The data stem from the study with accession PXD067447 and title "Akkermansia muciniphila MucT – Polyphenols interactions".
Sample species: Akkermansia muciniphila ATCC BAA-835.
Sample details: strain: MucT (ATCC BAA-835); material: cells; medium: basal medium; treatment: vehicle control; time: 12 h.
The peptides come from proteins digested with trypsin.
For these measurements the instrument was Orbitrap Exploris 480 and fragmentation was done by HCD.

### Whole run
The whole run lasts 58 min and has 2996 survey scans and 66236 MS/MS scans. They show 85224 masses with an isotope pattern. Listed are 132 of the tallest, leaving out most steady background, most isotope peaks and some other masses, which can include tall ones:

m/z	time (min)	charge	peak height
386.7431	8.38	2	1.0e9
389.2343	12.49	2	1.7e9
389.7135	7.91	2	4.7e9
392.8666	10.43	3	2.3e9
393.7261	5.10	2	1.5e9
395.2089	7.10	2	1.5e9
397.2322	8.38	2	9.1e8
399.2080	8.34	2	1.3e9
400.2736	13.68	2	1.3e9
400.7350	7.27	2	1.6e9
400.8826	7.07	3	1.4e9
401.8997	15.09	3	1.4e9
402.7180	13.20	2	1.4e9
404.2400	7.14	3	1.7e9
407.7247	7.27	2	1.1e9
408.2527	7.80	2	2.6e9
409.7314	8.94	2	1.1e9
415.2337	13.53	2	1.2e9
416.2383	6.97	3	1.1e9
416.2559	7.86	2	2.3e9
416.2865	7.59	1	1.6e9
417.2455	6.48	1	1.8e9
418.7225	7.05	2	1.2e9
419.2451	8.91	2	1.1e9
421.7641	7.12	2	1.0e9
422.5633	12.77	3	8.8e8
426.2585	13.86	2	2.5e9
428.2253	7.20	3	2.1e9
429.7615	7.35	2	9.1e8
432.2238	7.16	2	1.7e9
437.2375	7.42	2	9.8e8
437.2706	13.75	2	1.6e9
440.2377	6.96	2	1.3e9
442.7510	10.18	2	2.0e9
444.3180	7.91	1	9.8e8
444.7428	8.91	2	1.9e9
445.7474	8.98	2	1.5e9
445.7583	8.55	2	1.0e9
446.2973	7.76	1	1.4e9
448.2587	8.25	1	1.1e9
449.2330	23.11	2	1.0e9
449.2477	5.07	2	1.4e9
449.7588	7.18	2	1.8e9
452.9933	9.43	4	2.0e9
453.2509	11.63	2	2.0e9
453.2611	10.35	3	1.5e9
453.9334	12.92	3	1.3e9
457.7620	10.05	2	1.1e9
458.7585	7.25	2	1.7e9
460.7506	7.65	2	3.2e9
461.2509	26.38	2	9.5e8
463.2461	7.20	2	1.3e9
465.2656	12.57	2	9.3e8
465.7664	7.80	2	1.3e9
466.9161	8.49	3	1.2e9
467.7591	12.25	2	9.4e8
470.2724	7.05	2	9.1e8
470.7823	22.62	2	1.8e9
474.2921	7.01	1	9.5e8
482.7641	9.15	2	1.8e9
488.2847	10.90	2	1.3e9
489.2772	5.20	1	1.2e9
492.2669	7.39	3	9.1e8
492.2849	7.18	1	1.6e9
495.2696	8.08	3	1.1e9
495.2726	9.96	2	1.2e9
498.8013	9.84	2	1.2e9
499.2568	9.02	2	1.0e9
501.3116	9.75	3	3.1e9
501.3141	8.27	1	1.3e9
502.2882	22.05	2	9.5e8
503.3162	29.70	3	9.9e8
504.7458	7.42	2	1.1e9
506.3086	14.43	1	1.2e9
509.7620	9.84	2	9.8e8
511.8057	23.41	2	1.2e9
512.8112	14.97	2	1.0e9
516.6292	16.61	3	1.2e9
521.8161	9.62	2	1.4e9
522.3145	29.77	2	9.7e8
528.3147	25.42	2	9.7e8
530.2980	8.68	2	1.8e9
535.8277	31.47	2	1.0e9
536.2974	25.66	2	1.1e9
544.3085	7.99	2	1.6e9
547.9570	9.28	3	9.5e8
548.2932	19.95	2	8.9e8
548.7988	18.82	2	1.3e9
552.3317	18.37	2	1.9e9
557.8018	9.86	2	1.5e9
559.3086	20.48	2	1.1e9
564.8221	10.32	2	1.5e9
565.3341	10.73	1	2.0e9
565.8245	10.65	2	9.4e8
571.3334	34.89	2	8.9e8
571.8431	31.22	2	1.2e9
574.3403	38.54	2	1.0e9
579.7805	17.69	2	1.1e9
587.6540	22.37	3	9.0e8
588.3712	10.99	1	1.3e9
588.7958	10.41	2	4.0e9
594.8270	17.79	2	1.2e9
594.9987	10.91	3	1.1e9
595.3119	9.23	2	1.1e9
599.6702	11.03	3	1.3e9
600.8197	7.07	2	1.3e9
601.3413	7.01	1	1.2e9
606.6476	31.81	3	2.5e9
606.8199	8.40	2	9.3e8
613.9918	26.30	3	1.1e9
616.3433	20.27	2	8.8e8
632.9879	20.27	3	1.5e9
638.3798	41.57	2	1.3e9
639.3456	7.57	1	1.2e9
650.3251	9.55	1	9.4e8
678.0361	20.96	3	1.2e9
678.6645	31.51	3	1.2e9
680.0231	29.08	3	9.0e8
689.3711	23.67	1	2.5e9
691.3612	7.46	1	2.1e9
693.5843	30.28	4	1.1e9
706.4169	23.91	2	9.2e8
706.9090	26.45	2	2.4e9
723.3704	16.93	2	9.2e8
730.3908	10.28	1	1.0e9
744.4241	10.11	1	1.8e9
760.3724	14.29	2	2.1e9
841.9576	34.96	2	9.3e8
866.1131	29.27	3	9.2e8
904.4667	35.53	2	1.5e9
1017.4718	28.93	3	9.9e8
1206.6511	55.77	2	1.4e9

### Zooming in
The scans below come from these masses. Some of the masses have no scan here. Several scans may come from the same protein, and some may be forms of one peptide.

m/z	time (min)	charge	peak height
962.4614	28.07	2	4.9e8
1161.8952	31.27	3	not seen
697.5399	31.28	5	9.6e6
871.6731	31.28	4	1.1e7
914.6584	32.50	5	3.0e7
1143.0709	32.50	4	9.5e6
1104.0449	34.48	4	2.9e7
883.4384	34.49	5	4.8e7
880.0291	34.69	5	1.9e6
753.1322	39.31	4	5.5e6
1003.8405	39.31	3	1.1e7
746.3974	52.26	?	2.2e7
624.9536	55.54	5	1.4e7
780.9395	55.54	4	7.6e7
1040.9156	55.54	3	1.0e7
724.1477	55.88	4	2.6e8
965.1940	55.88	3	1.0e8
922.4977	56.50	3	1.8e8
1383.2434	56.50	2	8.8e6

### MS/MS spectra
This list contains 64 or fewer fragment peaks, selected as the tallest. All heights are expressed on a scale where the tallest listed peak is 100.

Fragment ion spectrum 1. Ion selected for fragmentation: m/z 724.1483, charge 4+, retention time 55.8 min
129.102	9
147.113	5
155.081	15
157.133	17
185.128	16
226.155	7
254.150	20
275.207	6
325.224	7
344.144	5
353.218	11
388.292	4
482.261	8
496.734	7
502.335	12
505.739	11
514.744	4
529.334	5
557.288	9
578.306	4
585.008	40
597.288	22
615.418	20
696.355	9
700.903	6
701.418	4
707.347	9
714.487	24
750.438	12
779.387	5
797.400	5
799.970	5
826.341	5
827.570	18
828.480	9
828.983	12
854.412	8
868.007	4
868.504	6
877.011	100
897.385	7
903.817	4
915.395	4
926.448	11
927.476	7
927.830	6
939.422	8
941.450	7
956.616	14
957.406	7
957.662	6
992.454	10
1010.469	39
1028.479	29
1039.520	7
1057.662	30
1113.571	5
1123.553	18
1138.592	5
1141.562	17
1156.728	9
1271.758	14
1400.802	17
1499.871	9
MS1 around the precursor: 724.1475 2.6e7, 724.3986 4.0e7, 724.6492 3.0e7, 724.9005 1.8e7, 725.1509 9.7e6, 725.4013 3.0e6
Best hit: IAGAQHEFSSLPGVVEDVTEIVLNLKK (very strong)
Source protein: DNA-directed RNA polymerase subunit alpha (rpoA, B2UL53)
Peak assignments: 129.102 = y1-H2O | 147.113 = y1 | 155.081 = internal-PG | 157.133 = a2 | 185.128 = b2 | 254.150 = internal-PGV | 275.207 = y2 | 344.144 = internal-VED | 353.218 = internal-PGVV | 388.292 = y3 | 482.261 = internal-PGVVE | 502.335 = y4 | 505.739 = b10-H2O^2 | 514.744 = b10^2 | 529.334 = y9^2 | 578.306 = b6 | 585.008 = y16^3 | 597.288 = internal-PGVVED | 615.418 = y5 | 700.903 = y12^2 | 707.347 = b7 | 714.487 = y6 | 750.438 = y13^2 | 799.970 = y14^2 | 827.570 = y7 | 828.480 = y15^2 | 828.983 = y15^2 iso1 | 854.412 = b8 | 868.007 = y16-H2O^2 | 868.504 = y16-NH3^2 | 877.011 = y16^2 | 903.817 = y25^3 | 941.450 = b9 | 956.616 = y8 | 1010.469 = b10-H2O | 1028.479 = b10 | 1057.662 = y9 | 1113.571 = a11 | 1123.553 = b11-H2O | 1141.562 = b11 | 1156.728 = y10 | 1271.758 = y11 | 1400.802 = y12 | 1499.871 = y13

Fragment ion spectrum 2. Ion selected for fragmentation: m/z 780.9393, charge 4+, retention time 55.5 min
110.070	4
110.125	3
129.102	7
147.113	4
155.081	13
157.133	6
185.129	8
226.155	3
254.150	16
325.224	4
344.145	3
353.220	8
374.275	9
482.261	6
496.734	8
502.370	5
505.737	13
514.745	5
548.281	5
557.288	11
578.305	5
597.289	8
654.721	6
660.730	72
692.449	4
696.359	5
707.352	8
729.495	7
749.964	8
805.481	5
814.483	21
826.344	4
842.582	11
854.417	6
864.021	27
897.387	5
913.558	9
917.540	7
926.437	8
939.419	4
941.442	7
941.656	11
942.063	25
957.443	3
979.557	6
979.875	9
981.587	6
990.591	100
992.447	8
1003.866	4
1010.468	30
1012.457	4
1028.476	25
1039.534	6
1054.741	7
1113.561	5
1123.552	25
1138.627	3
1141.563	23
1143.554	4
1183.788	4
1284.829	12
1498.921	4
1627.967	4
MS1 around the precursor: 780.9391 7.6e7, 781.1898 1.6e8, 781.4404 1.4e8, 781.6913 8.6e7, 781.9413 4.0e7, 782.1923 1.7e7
Against scan 1, the neutral mass is about 227.16 Da heavier. The peaks in common include that scan's b6, b7, b8, b9, b10, b10^2, b11 and y1. Moved by the same mass: scan 1's y2 to 502.370 (y4 here), y4 to 729.495 (y6 here), y5 to 842.582 (y7 here), y6 to 941.656 (y8 here), y7 to 1054.741 (y9 here).
Best hit: IAGAQHEFSSLPGVVEDVTEIVLNLKKVK (very strong)
Source protein: DNA-directed RNA polymerase subunit alpha (rpoA, B2UL53)
Peak assignments: 110.070 = imm(H) | 129.102 = y1-H2O | 147.113 = y1 | 155.081 = internal-PG | 157.133 = a2 | 185.129 = b2 | 254.150 = internal-PGV | 344.145 = internal-VED | 353.220 = internal-PGVV | 374.275 = y3 | 482.261 = internal-PGVVE | 502.370 = y4 | 505.737 = b10-H2O^2 | 514.745 = b10^2 | 578.305 = b6 | 597.289 = internal-PGVVED | 660.730 = y18^3 | 692.449 = y12^2 | 707.352 = b7 | 729.495 = y6 | 749.964 = y13^2 | 805.481 = y22^3 | 814.483 = y14^2 | 842.582 = y7 | 854.417 = b8 | 864.021 = y15^2 | 913.558 = y16^2 | 941.442 = b9 | 941.656 = y8 | 942.063 = y17^2 | 981.587 = y18-H2O^2 | 990.591 = y18^2 | 1010.468 = b10-H2O | 1028.476 = b10 | 1054.741 = y9 | 1123.552 = b11-H2O | 1141.563 = b11 | 1183.788 = y10 | 1284.829 = y11 | 1498.921 = y13 | 1627.967 = y14

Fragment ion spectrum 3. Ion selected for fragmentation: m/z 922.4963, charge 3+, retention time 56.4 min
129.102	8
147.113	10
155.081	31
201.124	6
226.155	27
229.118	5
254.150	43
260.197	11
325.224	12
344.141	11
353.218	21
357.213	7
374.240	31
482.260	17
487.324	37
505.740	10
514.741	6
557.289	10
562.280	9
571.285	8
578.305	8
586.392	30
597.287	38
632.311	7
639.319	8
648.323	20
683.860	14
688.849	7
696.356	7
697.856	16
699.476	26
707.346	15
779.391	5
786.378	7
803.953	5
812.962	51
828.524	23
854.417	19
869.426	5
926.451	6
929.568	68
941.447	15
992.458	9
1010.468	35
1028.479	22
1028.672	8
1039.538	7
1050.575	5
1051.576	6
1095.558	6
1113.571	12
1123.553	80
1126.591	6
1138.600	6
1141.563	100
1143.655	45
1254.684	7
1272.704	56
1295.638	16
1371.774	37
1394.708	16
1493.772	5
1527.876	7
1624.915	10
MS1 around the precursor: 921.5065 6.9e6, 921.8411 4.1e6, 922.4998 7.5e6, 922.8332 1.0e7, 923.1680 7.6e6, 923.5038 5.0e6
Against scan 1, this peptide measures about 128.10 Da lighter. Recurring here: scan 1's b6, b7, b8, b9, b10, b10^2, b11 and y1. Shifted by that mass: that scan's y3 to 260.197 (y2 here), y4 to 374.240 (y3 here), y5 to 487.324 (y4 here), y6 to 586.392 (y5 here), y7 to 699.476 (y6 here).
Best hit: IAGAQHEFSSLPGVVEDVTEIVLNLK (very strong)
Source protein: DNA-directed RNA polymerase subunit alpha (rpoA, B2UL53)
Peak assignments: 129.102 = y1-H2O | 147.113 = y1 | 155.081 = internal-PG | 201.124 = internal-SL | 229.118 = internal-VE | 254.150 = internal-PGV | 260.197 = y2 | 353.218 = internal-PGVV | 357.213 = y3-NH3 | 374.240 = y3 | 482.260 = internal-PGVVE | 487.324 = y4 | 505.740 = b10-H2O^2 | 514.741 = b10^2 | 562.280 = b11-H2O^2 | 571.285 = b11^2 | 578.305 = b6 | 586.392 = y5 | 597.287 = internal-PGVVED | 639.319 = b13-H2O^2 | 648.323 = b13^2 | 688.849 = b14-H2O^2 | 697.856 = b14^2 | 699.476 = y6 | 707.346 = b7 | 803.953 = y15-H2O^2 | 812.962 = y15^2 | 828.524 = y7 | 854.417 = b8 | 869.426 = b17^2 | 929.568 = y8 | 941.447 = b9 | 1010.468 = b10-H2O | 1028.479 = b10 | 1113.571 = a11 | 1123.553 = b11-H2O | 1141.563 = b11 | 1143.655 = y10 | 1254.684 = y11-H2O | 1272.704 = y11 | 1295.638 = b13 | 1371.774 = y12 | 1394.708 = b14 | 1493.772 = b15 | 1624.915 = y15

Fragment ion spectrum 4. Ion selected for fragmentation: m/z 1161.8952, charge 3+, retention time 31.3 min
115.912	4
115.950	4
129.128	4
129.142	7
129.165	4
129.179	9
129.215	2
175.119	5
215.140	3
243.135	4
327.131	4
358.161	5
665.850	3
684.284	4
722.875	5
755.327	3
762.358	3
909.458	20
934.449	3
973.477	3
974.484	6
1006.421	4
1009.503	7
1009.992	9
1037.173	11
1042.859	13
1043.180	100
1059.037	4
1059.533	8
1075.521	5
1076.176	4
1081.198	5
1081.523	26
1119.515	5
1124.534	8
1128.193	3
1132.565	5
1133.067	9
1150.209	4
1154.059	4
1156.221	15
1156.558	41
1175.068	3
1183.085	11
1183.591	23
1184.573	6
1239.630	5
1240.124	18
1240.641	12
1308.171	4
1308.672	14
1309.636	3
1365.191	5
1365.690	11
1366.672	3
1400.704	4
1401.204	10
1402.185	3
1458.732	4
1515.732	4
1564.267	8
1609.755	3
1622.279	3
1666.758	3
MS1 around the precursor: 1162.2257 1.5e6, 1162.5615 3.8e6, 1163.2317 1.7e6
Best hit: IEDPNDANHLTFVAEPFENGYGHTLGNSLRR (strong)
Source protein: DNA-directed RNA polymerase subunit alpha (rpoA, B2UL53)
Peak assignments: 175.119 = y1 | 215.140 = a2 | 243.135 = b2 | 327.131 = internal-DPN | 358.161 = b3 | 665.850 = y12^2 | 684.284 = b6 | 722.875 = y13^2 | 755.327 = b7 | 909.458 = y16^2 | 1006.421 = b9 | 1009.503 = y18^2 | 1059.037 = y19^2 | 1059.533 = y19^2 iso1 | 1119.515 = b10 | 1132.565 = y20^2 | 1133.067 = y20^2 iso1 | 1156.221 = prec-NH3^3 | 1156.558 = prec-NH3^3 iso1 | 1183.085 = y21^2 | 1183.591 = y21^2 iso1 | 1239.630 = y22^2 | 1308.171 = y23^2 | 1365.191 = y24^2 | 1365.690 = y24^2 iso1 | 1400.704 = y25^2 | 1401.204 = y25^2 iso1 | 1666.758 = b15

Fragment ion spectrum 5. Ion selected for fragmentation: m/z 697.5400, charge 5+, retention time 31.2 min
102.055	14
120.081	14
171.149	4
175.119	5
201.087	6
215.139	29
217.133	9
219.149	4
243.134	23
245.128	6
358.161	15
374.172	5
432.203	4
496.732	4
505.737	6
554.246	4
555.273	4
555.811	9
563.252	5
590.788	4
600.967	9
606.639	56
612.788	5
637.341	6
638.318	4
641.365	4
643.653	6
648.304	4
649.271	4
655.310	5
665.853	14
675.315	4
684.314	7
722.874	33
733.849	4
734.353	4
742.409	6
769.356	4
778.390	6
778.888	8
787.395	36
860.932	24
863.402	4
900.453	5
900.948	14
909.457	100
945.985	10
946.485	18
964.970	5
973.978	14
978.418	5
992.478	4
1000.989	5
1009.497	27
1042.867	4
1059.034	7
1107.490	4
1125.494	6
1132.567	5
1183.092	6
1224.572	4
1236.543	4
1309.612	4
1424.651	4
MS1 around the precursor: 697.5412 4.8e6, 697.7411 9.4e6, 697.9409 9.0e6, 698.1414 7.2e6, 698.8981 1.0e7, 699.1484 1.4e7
The same neutral mass as scan 4, in a different charge state and at about the same time. Shared peaks include scan 4's y1, y12^2, y13^2, y16^2, y18^2, y19^2, y20^2 and y21^2.
Best hit: IEDPNDANHLTFVAEPFENGYGHTLGNSLRR (very strong)
Source protein: DNA-directed RNA polymerase subunit alpha (rpoA, B2UL53)
Peak assignments: 102.055 = imm(E) | 120.081 = imm(F) | 175.119 = y1 | 201.087 = internal-AE | 215.139 = a2 | 217.133 = internal-PF-CO | 243.134 = b2 | 245.128 = internal-PF | 358.161 = b3 | 374.172 = internal-EPF | 555.811 = y10^2 | 606.639 = y16^3 | 637.341 = y11^2 | 649.271 = internal-PNDANH | 665.853 = y12^2 | 675.315 = b12-H2O^2 | 684.314 = b12^2 | 722.874 = y13^2 | 733.849 = b13^2 | 734.353 = b13^2 iso1 | 778.390 = y14-H2O^2 | 778.888 = y14-NH3^2 | 787.395 = y14^2 | 860.932 = y15^2 | 900.453 = y16-H2O^2 | 900.948 = y16-NH3^2 | 909.457 = y16^2 | 964.970 = y17-H2O^2 | 973.978 = y17^2 | 1000.989 = y18-NH3^2 | 1009.497 = y18^2 | 1059.034 = y19^2 | 1132.567 = y20^2 | 1183.092 = y21^2

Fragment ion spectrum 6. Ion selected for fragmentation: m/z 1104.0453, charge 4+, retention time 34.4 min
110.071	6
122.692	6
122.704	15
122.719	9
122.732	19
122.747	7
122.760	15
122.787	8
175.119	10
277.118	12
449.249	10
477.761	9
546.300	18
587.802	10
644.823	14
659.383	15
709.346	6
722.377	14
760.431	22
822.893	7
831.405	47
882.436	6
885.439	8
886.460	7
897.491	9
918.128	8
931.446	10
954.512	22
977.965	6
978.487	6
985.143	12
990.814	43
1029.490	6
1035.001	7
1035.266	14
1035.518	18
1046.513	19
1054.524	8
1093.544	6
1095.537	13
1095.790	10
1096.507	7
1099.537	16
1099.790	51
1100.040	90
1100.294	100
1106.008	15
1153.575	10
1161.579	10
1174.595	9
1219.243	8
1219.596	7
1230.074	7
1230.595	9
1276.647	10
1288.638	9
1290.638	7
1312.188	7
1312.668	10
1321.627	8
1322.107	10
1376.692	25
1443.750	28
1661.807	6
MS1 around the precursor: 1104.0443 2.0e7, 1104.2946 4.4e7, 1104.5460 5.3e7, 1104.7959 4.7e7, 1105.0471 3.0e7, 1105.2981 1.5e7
Best hit: FEVPSRLEKIEDPNDANHLTFVAEPFENGYGHTLGNSLR (strong)
Source protein: DNA-directed RNA polymerase subunit alpha (rpoA, B2UL53)
Peak assignments: 110.071 = imm(H) | 175.119 = y1 | 277.118 = b2 | 449.249 = y8^2 | 477.761 = y9^2 | 546.300 = y5 | 587.802 = y11^2 | 644.823 = y12^2 | 659.383 = y6 | 709.346 = y13^2 | 722.377 = b12^2 | 760.431 = y7 | 822.893 = y15-NH3^2 | 831.405 = y15^2 | 885.439 = b15^2 | 897.491 = y8 | 918.128 = b24^3 | 931.446 = y17^2 | 954.512 = y9 | 990.814 = y27^3 | 1046.513 = b18^2 | 1099.537 = b29^3 | 1099.790 = prec-NH3^4 | 1100.040 = prec-NH3^4 iso1 | 1100.294 = prec-NH3^4 iso2 | 1153.575 = b20^2 | 1161.579 = y21^2 | 1174.595 = y11 | 1276.647 = b22^2 | 1288.638 = y12 | 1376.692 = b24^2 | 1443.750 = b12 | 1661.807 = y15

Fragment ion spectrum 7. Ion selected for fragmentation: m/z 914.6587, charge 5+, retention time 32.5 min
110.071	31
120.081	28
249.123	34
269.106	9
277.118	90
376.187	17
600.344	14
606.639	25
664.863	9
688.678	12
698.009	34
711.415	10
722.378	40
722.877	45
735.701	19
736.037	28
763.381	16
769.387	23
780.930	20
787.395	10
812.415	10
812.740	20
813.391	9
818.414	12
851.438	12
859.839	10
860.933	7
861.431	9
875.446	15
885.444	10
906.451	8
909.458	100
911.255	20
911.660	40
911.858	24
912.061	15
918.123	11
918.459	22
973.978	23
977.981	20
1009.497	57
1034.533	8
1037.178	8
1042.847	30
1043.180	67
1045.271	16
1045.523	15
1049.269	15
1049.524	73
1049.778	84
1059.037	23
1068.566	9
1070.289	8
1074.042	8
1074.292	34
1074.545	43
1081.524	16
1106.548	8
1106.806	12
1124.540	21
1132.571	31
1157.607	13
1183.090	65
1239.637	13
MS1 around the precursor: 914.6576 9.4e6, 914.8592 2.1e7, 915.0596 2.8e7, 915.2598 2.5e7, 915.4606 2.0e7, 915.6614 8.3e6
Compared with scan 6, the neutral mass is about 156.11 Da heavier. Shared peaks include scan 6's b2, b12^2, b15^2 and b24^3. Moved by the same mass, divided by the ion's charge: scan 6's y12^2 to 722.877 (y13^2 here), y13^2 to 787.395 (y14^2 here), y15^2 to 909.458 (y16^2 here), y17^2 to 1009.497 (y18^2 here), y21^2 to 1239.637 (y22^2 here).
Best hit: FEVPSRLEKIEDPNDANHLTFVAEPFENGYGHTLGNSLRR (strong)
Source protein: DNA-directed RNA polymerase subunit alpha (rpoA, B2UL53)
Peak assignments: 110.071 = imm(H) | 120.081 = imm(F) | 249.123 = a2 | 277.118 = b2 | 376.187 = b3 | 600.344 = b10^2 | 606.639 = y16^3 | 664.863 = b11^2 | 698.009 = b18^3 | 711.415 = internal-PSRLEK | 722.378 = b12^2 | 722.877 = y13^2 | 735.701 = b19^3 | 736.037 = b19^3 iso1 | 769.387 = b20^3 | 787.395 = y14^2 | 818.414 = b21^3 | 851.438 = b22^3 | 860.933 = y15^2 | 861.431 = y15^2 iso1 | 885.444 = b15^2 | 909.458 = y16^2 | 911.255 = prec-NH3^5 | 918.123 = b24^3 | 918.459 = b24^3 iso1 | 973.978 = y17^2 | 977.981 = b17^2 | 1009.497 = y18^2 | 1042.847 = y28^3 | 1043.180 = y28^3 iso1 | 1059.037 = y19^2 | 1132.571 = y20^2 | 1183.090 = y21^2 | 1239.637 = y22^2

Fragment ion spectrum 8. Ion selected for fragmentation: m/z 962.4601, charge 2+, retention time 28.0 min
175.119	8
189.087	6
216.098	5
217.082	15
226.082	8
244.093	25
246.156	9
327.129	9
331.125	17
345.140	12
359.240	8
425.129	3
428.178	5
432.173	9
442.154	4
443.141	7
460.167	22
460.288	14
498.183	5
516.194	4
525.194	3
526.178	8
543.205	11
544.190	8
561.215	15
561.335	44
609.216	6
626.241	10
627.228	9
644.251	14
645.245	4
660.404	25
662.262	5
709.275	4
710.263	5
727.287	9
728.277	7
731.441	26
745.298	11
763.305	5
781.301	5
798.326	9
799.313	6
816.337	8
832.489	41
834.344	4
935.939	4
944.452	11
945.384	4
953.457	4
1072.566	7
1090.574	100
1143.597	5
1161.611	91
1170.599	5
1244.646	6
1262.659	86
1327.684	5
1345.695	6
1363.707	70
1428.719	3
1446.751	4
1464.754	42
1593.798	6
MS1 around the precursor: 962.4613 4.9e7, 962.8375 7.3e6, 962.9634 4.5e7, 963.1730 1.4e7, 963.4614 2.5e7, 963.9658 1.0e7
Best hit: SENETTTAEETAVTTLAR (very strong)
Source protein: DNA-directed RNA polymerase subunit alpha (rpoA, B2UL53)
Peak assignments: 175.119 = y1 | 189.087 = a2 | 216.098 = internal-EN-CO | 217.082 = b2 | 226.082 = internal-EN-H2O | 244.093 = internal-EN | 246.156 = y2 | 327.129 = internal-NET-H2O | 331.125 = b3 | 345.140 = internal-NET | 359.240 = y3 | 432.173 = a4 | 442.154 = b4-H2O | 443.141 = b4-NH3 | 460.167 = b4 | 460.288 = y4 | 543.205 = b5-H2O | 544.190 = b5-NH3 | 561.215 = b5 | 561.335 = y5 | 644.251 = b6-H2O | 660.404 = y6 | 662.262 = b6 | 731.441 = y7 | 745.298 = b7-H2O | 763.305 = b7 | 816.337 = b8-H2O | 832.489 = y8 | 834.344 = b8 | 945.384 = b9-H2O | 953.457 = prec-H2O^2 | 1072.566 = y10-H2O | 1090.574 = y10 | 1143.597 = y11-H2O | 1161.611 = y11 | 1244.646 = y12-H2O | 1262.659 = y12 | 1345.695 = y13-H2O | 1363.707 = y13 | 1446.751 = y14-H2O | 1464.754 = y14 | 1593.798 = y15

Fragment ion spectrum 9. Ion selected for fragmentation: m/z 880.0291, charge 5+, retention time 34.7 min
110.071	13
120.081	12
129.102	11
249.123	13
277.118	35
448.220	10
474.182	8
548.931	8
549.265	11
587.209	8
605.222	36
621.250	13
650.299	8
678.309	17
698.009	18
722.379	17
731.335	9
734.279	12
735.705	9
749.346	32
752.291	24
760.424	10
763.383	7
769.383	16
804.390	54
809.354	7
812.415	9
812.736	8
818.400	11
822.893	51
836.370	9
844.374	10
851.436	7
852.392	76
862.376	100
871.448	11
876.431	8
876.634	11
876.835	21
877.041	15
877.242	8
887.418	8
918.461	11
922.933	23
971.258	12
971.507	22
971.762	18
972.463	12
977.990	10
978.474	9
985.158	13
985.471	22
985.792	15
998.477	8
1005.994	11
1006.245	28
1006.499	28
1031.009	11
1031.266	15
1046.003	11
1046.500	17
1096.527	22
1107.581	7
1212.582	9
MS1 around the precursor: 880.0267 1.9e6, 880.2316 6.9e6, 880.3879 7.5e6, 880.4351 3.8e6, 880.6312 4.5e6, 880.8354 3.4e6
Best hit: FEVPSRLEKIEDPNDANHLTFVAEPFEN(-nh3)GYGHTLGNSLR (very weak) or FEVPSRLEKIEDPNDANHLTFVAEPFENGYGHTLGN(-nh3)SLR (very weak)
Same sequence; the site is what is uncertain.
Source protein: DNA-directed RNA polymerase subunit alpha (rpoA, B2UL53), if the peptide is right
Peak assignments (best match): 110.071 = imm(H) | 120.081 = imm(F) | 249.123 = a2 | 277.118 = b2 | 548.931 = y15^3 | 549.265 = y15^3 iso1 | 698.009 = b18^3 | 722.379 = b12^2 | 735.705 = b19^3 | 760.424 = y7 | 769.383 = b20^3 | 818.400 = b21^3 | 822.893 = y15^2 | 851.436 = b22^3 | 876.431 = y24^3 | 876.634 = prec-NH3^5 | 876.835 = prec-NH3^5 iso1 | 877.041 = prec-NH3^5 iso2 | 877.242 = prec-NH3^5 iso3 | 887.418 = y16^2 | 922.933 = y17^2 | 972.463 = y18^2 | 977.990 = b17^2 | 1046.003 = y19^2 | 1046.500 = b18^2 | 1096.527 = y20^2 | 1212.582 = y22-H2O^2

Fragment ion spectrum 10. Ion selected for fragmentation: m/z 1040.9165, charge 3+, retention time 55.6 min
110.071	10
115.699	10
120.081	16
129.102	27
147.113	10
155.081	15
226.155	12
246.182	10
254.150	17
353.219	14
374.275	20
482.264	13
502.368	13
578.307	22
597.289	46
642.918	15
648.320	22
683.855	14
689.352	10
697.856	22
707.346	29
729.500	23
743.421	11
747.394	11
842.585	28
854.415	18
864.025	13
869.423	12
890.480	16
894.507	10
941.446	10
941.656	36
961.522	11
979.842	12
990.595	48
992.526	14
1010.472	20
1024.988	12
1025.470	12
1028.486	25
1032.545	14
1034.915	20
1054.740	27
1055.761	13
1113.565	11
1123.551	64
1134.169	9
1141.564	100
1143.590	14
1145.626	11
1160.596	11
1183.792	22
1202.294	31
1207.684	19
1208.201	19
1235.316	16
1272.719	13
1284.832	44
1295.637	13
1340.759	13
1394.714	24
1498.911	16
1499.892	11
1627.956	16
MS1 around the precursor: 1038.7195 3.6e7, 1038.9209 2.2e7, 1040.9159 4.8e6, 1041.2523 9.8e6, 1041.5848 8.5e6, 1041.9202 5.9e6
The same neutral mass as scan 2, in a different charge state and at about the same time. Recurring here: that scan's y8, y9, y10, y11, y13, y14, y15^2 and y18^2.
Best hit: IAGAQHEFSSLPGVVEDVTEIVLNLKKVK (very strong)
Source protein: DNA-directed RNA polymerase subunit alpha (rpoA, B2UL53)
Peak assignments: 110.071 = imm(H) | 120.081 = imm(F) | 129.102 = y1-H2O | 147.113 = y1 | 155.081 = internal-PG | 246.182 = y2 | 254.150 = internal-PGV | 353.219 = internal-PGVV | 374.275 = y3 | 482.264 = internal-PGVVE | 502.368 = y4 | 578.307 = b6 | 597.289 = internal-PGVVED | 642.918 = y11^2 | 648.320 = b13^2 | 689.352 = b14-NH3^2 | 697.856 = b14^2 | 707.346 = b7 | 729.500 = y6 | 747.394 = b15^2 | 842.585 = y7 | 854.415 = b8 | 864.025 = y15^2 | 869.423 = b17^2 | 941.446 = b9 | 941.656 = y8 | 990.595 = y18^2 | 1010.472 = b10-H2O | 1024.988 = b20-H2O^2 | 1028.486 = b10 | 1034.915 = prec-H2O^3 | 1054.740 = y9 | 1113.565 = a11 | 1123.551 = b11-H2O | 1134.169 = y21^2 | 1141.564 = b11 | 1183.792 = y10 | 1207.684 = y22^2 | 1284.832 = y11 | 1295.637 = b13 | 1340.759 = y24^2 | 1394.714 = b14 | 1498.911 = y13 | 1627.956 = y14

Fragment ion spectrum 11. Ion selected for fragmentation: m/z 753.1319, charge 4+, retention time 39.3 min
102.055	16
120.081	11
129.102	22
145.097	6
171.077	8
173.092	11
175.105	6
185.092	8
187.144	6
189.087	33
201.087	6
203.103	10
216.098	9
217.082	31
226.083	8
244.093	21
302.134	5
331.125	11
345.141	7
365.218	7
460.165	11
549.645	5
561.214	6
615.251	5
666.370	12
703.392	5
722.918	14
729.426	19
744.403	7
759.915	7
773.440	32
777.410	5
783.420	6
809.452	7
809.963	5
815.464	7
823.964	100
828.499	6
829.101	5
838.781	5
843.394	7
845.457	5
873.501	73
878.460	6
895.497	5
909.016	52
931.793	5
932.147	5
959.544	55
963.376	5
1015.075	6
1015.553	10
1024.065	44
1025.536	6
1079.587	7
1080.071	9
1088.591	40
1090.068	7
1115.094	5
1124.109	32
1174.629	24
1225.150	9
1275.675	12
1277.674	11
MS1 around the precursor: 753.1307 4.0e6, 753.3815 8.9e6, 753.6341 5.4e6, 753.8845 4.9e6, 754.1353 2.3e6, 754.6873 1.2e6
Against scan 8, this peptide measures about 1085.59 Da heavier. The peaks in common include that scan's b2, b3, b4 and b5.
Best hit: SENETTTAEETAVTTLARFEVPSRLEK (very strong)
Source protein: DNA-directed RNA polymerase subunit alpha (rpoA, B2UL53)
Peak assignments: 102.055 = imm(E) | 120.081 = imm(F) | 129.102 = y1-H2O | 145.097 = internal-TA-CO | 173.092 = internal-TA | 185.092 = internal-PS | 189.087 = a2 | 201.087 = internal-AE | 203.103 = internal-TT | 216.098 = internal-EN-CO | 217.082 = b2 | 226.083 = internal-EN-H2O | 244.093 = internal-EN | 302.134 = internal-TAE | 331.125 = b3 | 345.141 = internal-NET | 365.218 = y6^2 | 460.165 = b4 | 549.645 = y14^3 | 561.214 = b5 | 666.370 = y11^2 | 722.918 = y12^2 | 729.426 = y6 | 773.440 = y13^2 | 783.420 = y21^3 | 823.964 = y14^2 | 828.499 = y7 | 873.501 = y15^2 | 909.016 = y16^2 | 959.544 = y17^2 | 1015.553 = y18-NH3^2 | 1024.065 = y18^2 | 1079.587 = y19-H2O^2 | 1080.071 = y19-NH3^2 | 1088.591 = y19^2 | 1115.094 = y20-H2O^2 | 1124.109 = y20^2 | 1174.629 = y21^2 | 1225.150 = y22^2 | 1275.675 = y23^2

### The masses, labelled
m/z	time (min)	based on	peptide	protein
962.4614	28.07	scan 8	SENETTTAEETAVTTLAR	rpoA
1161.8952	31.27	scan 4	IEDPNDANHLTFVAEPFENGYGHTLGNSLRR	rpoA
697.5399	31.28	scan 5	IEDPNDANHLTFVAEPFENGYGHTLGNSLRR	rpoA
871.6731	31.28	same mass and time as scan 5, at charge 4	IEDPNDANHLTFVAEPFENGYGHTLGNSLRR	rpoA
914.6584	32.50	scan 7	FEVPSRLEKIEDPNDANHLTFVAEPFENGYGHTLGNSLRR	rpoA
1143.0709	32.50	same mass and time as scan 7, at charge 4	FEVPSRLEKIEDPNDANHLTFVAEPFENGYGHTLGNSLRR	rpoA
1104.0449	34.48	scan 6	FEVPSRLEKIEDPNDANHLTFVAEPFENGYGHTLGNSLR	rpoA
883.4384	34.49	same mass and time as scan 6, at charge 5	FEVPSRLEKIEDPNDANHLTFVAEPFENGYGHTLGNSLR	rpoA
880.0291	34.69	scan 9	FEVPSRLEKIEDPNDANHLTFVAEPFEN(-nh3)GYGHTLGNSLR (only a guess)	rpoA, if the peptide is right
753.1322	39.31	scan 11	SENETTTAEETAVTTLARFEVPSRLEK	rpoA
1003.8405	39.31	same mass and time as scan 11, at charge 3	SENETTTAEETAVTTLARFEVPSRLEK	rpoA
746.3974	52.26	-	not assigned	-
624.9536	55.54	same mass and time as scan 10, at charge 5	IAGAQHEFSSLPGVVEDVTEIVLNLKKVK	rpoA
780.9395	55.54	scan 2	IAGAQHEFSSLPGVVEDVTEIVLNLKKVK	rpoA
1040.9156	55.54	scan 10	IAGAQHEFSSLPGVVEDVTEIVLNLKKVK	rpoA
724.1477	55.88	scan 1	IAGAQHEFSSLPGVVEDVTEIVLNLKK	rpoA
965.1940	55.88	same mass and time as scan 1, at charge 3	IAGAQHEFSSLPGVVEDVTEIVLNLKK	rpoA
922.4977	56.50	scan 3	IAGAQHEFSSLPGVVEDVTEIVLNLK	rpoA
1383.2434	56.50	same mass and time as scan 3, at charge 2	IAGAQHEFSSLPGVVEDVTEIVLNLK	rpoA

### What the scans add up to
- Scans 1, 2, 3, 4, 5, 6, 7, 8, 10 and 11: 8 peptides of DNA-directed RNA polymerase subunit alpha (rpoA, B2UL53). These scans cover residues 2-59 and 75-103 of its 374 residues. Scan 9 may belong here too.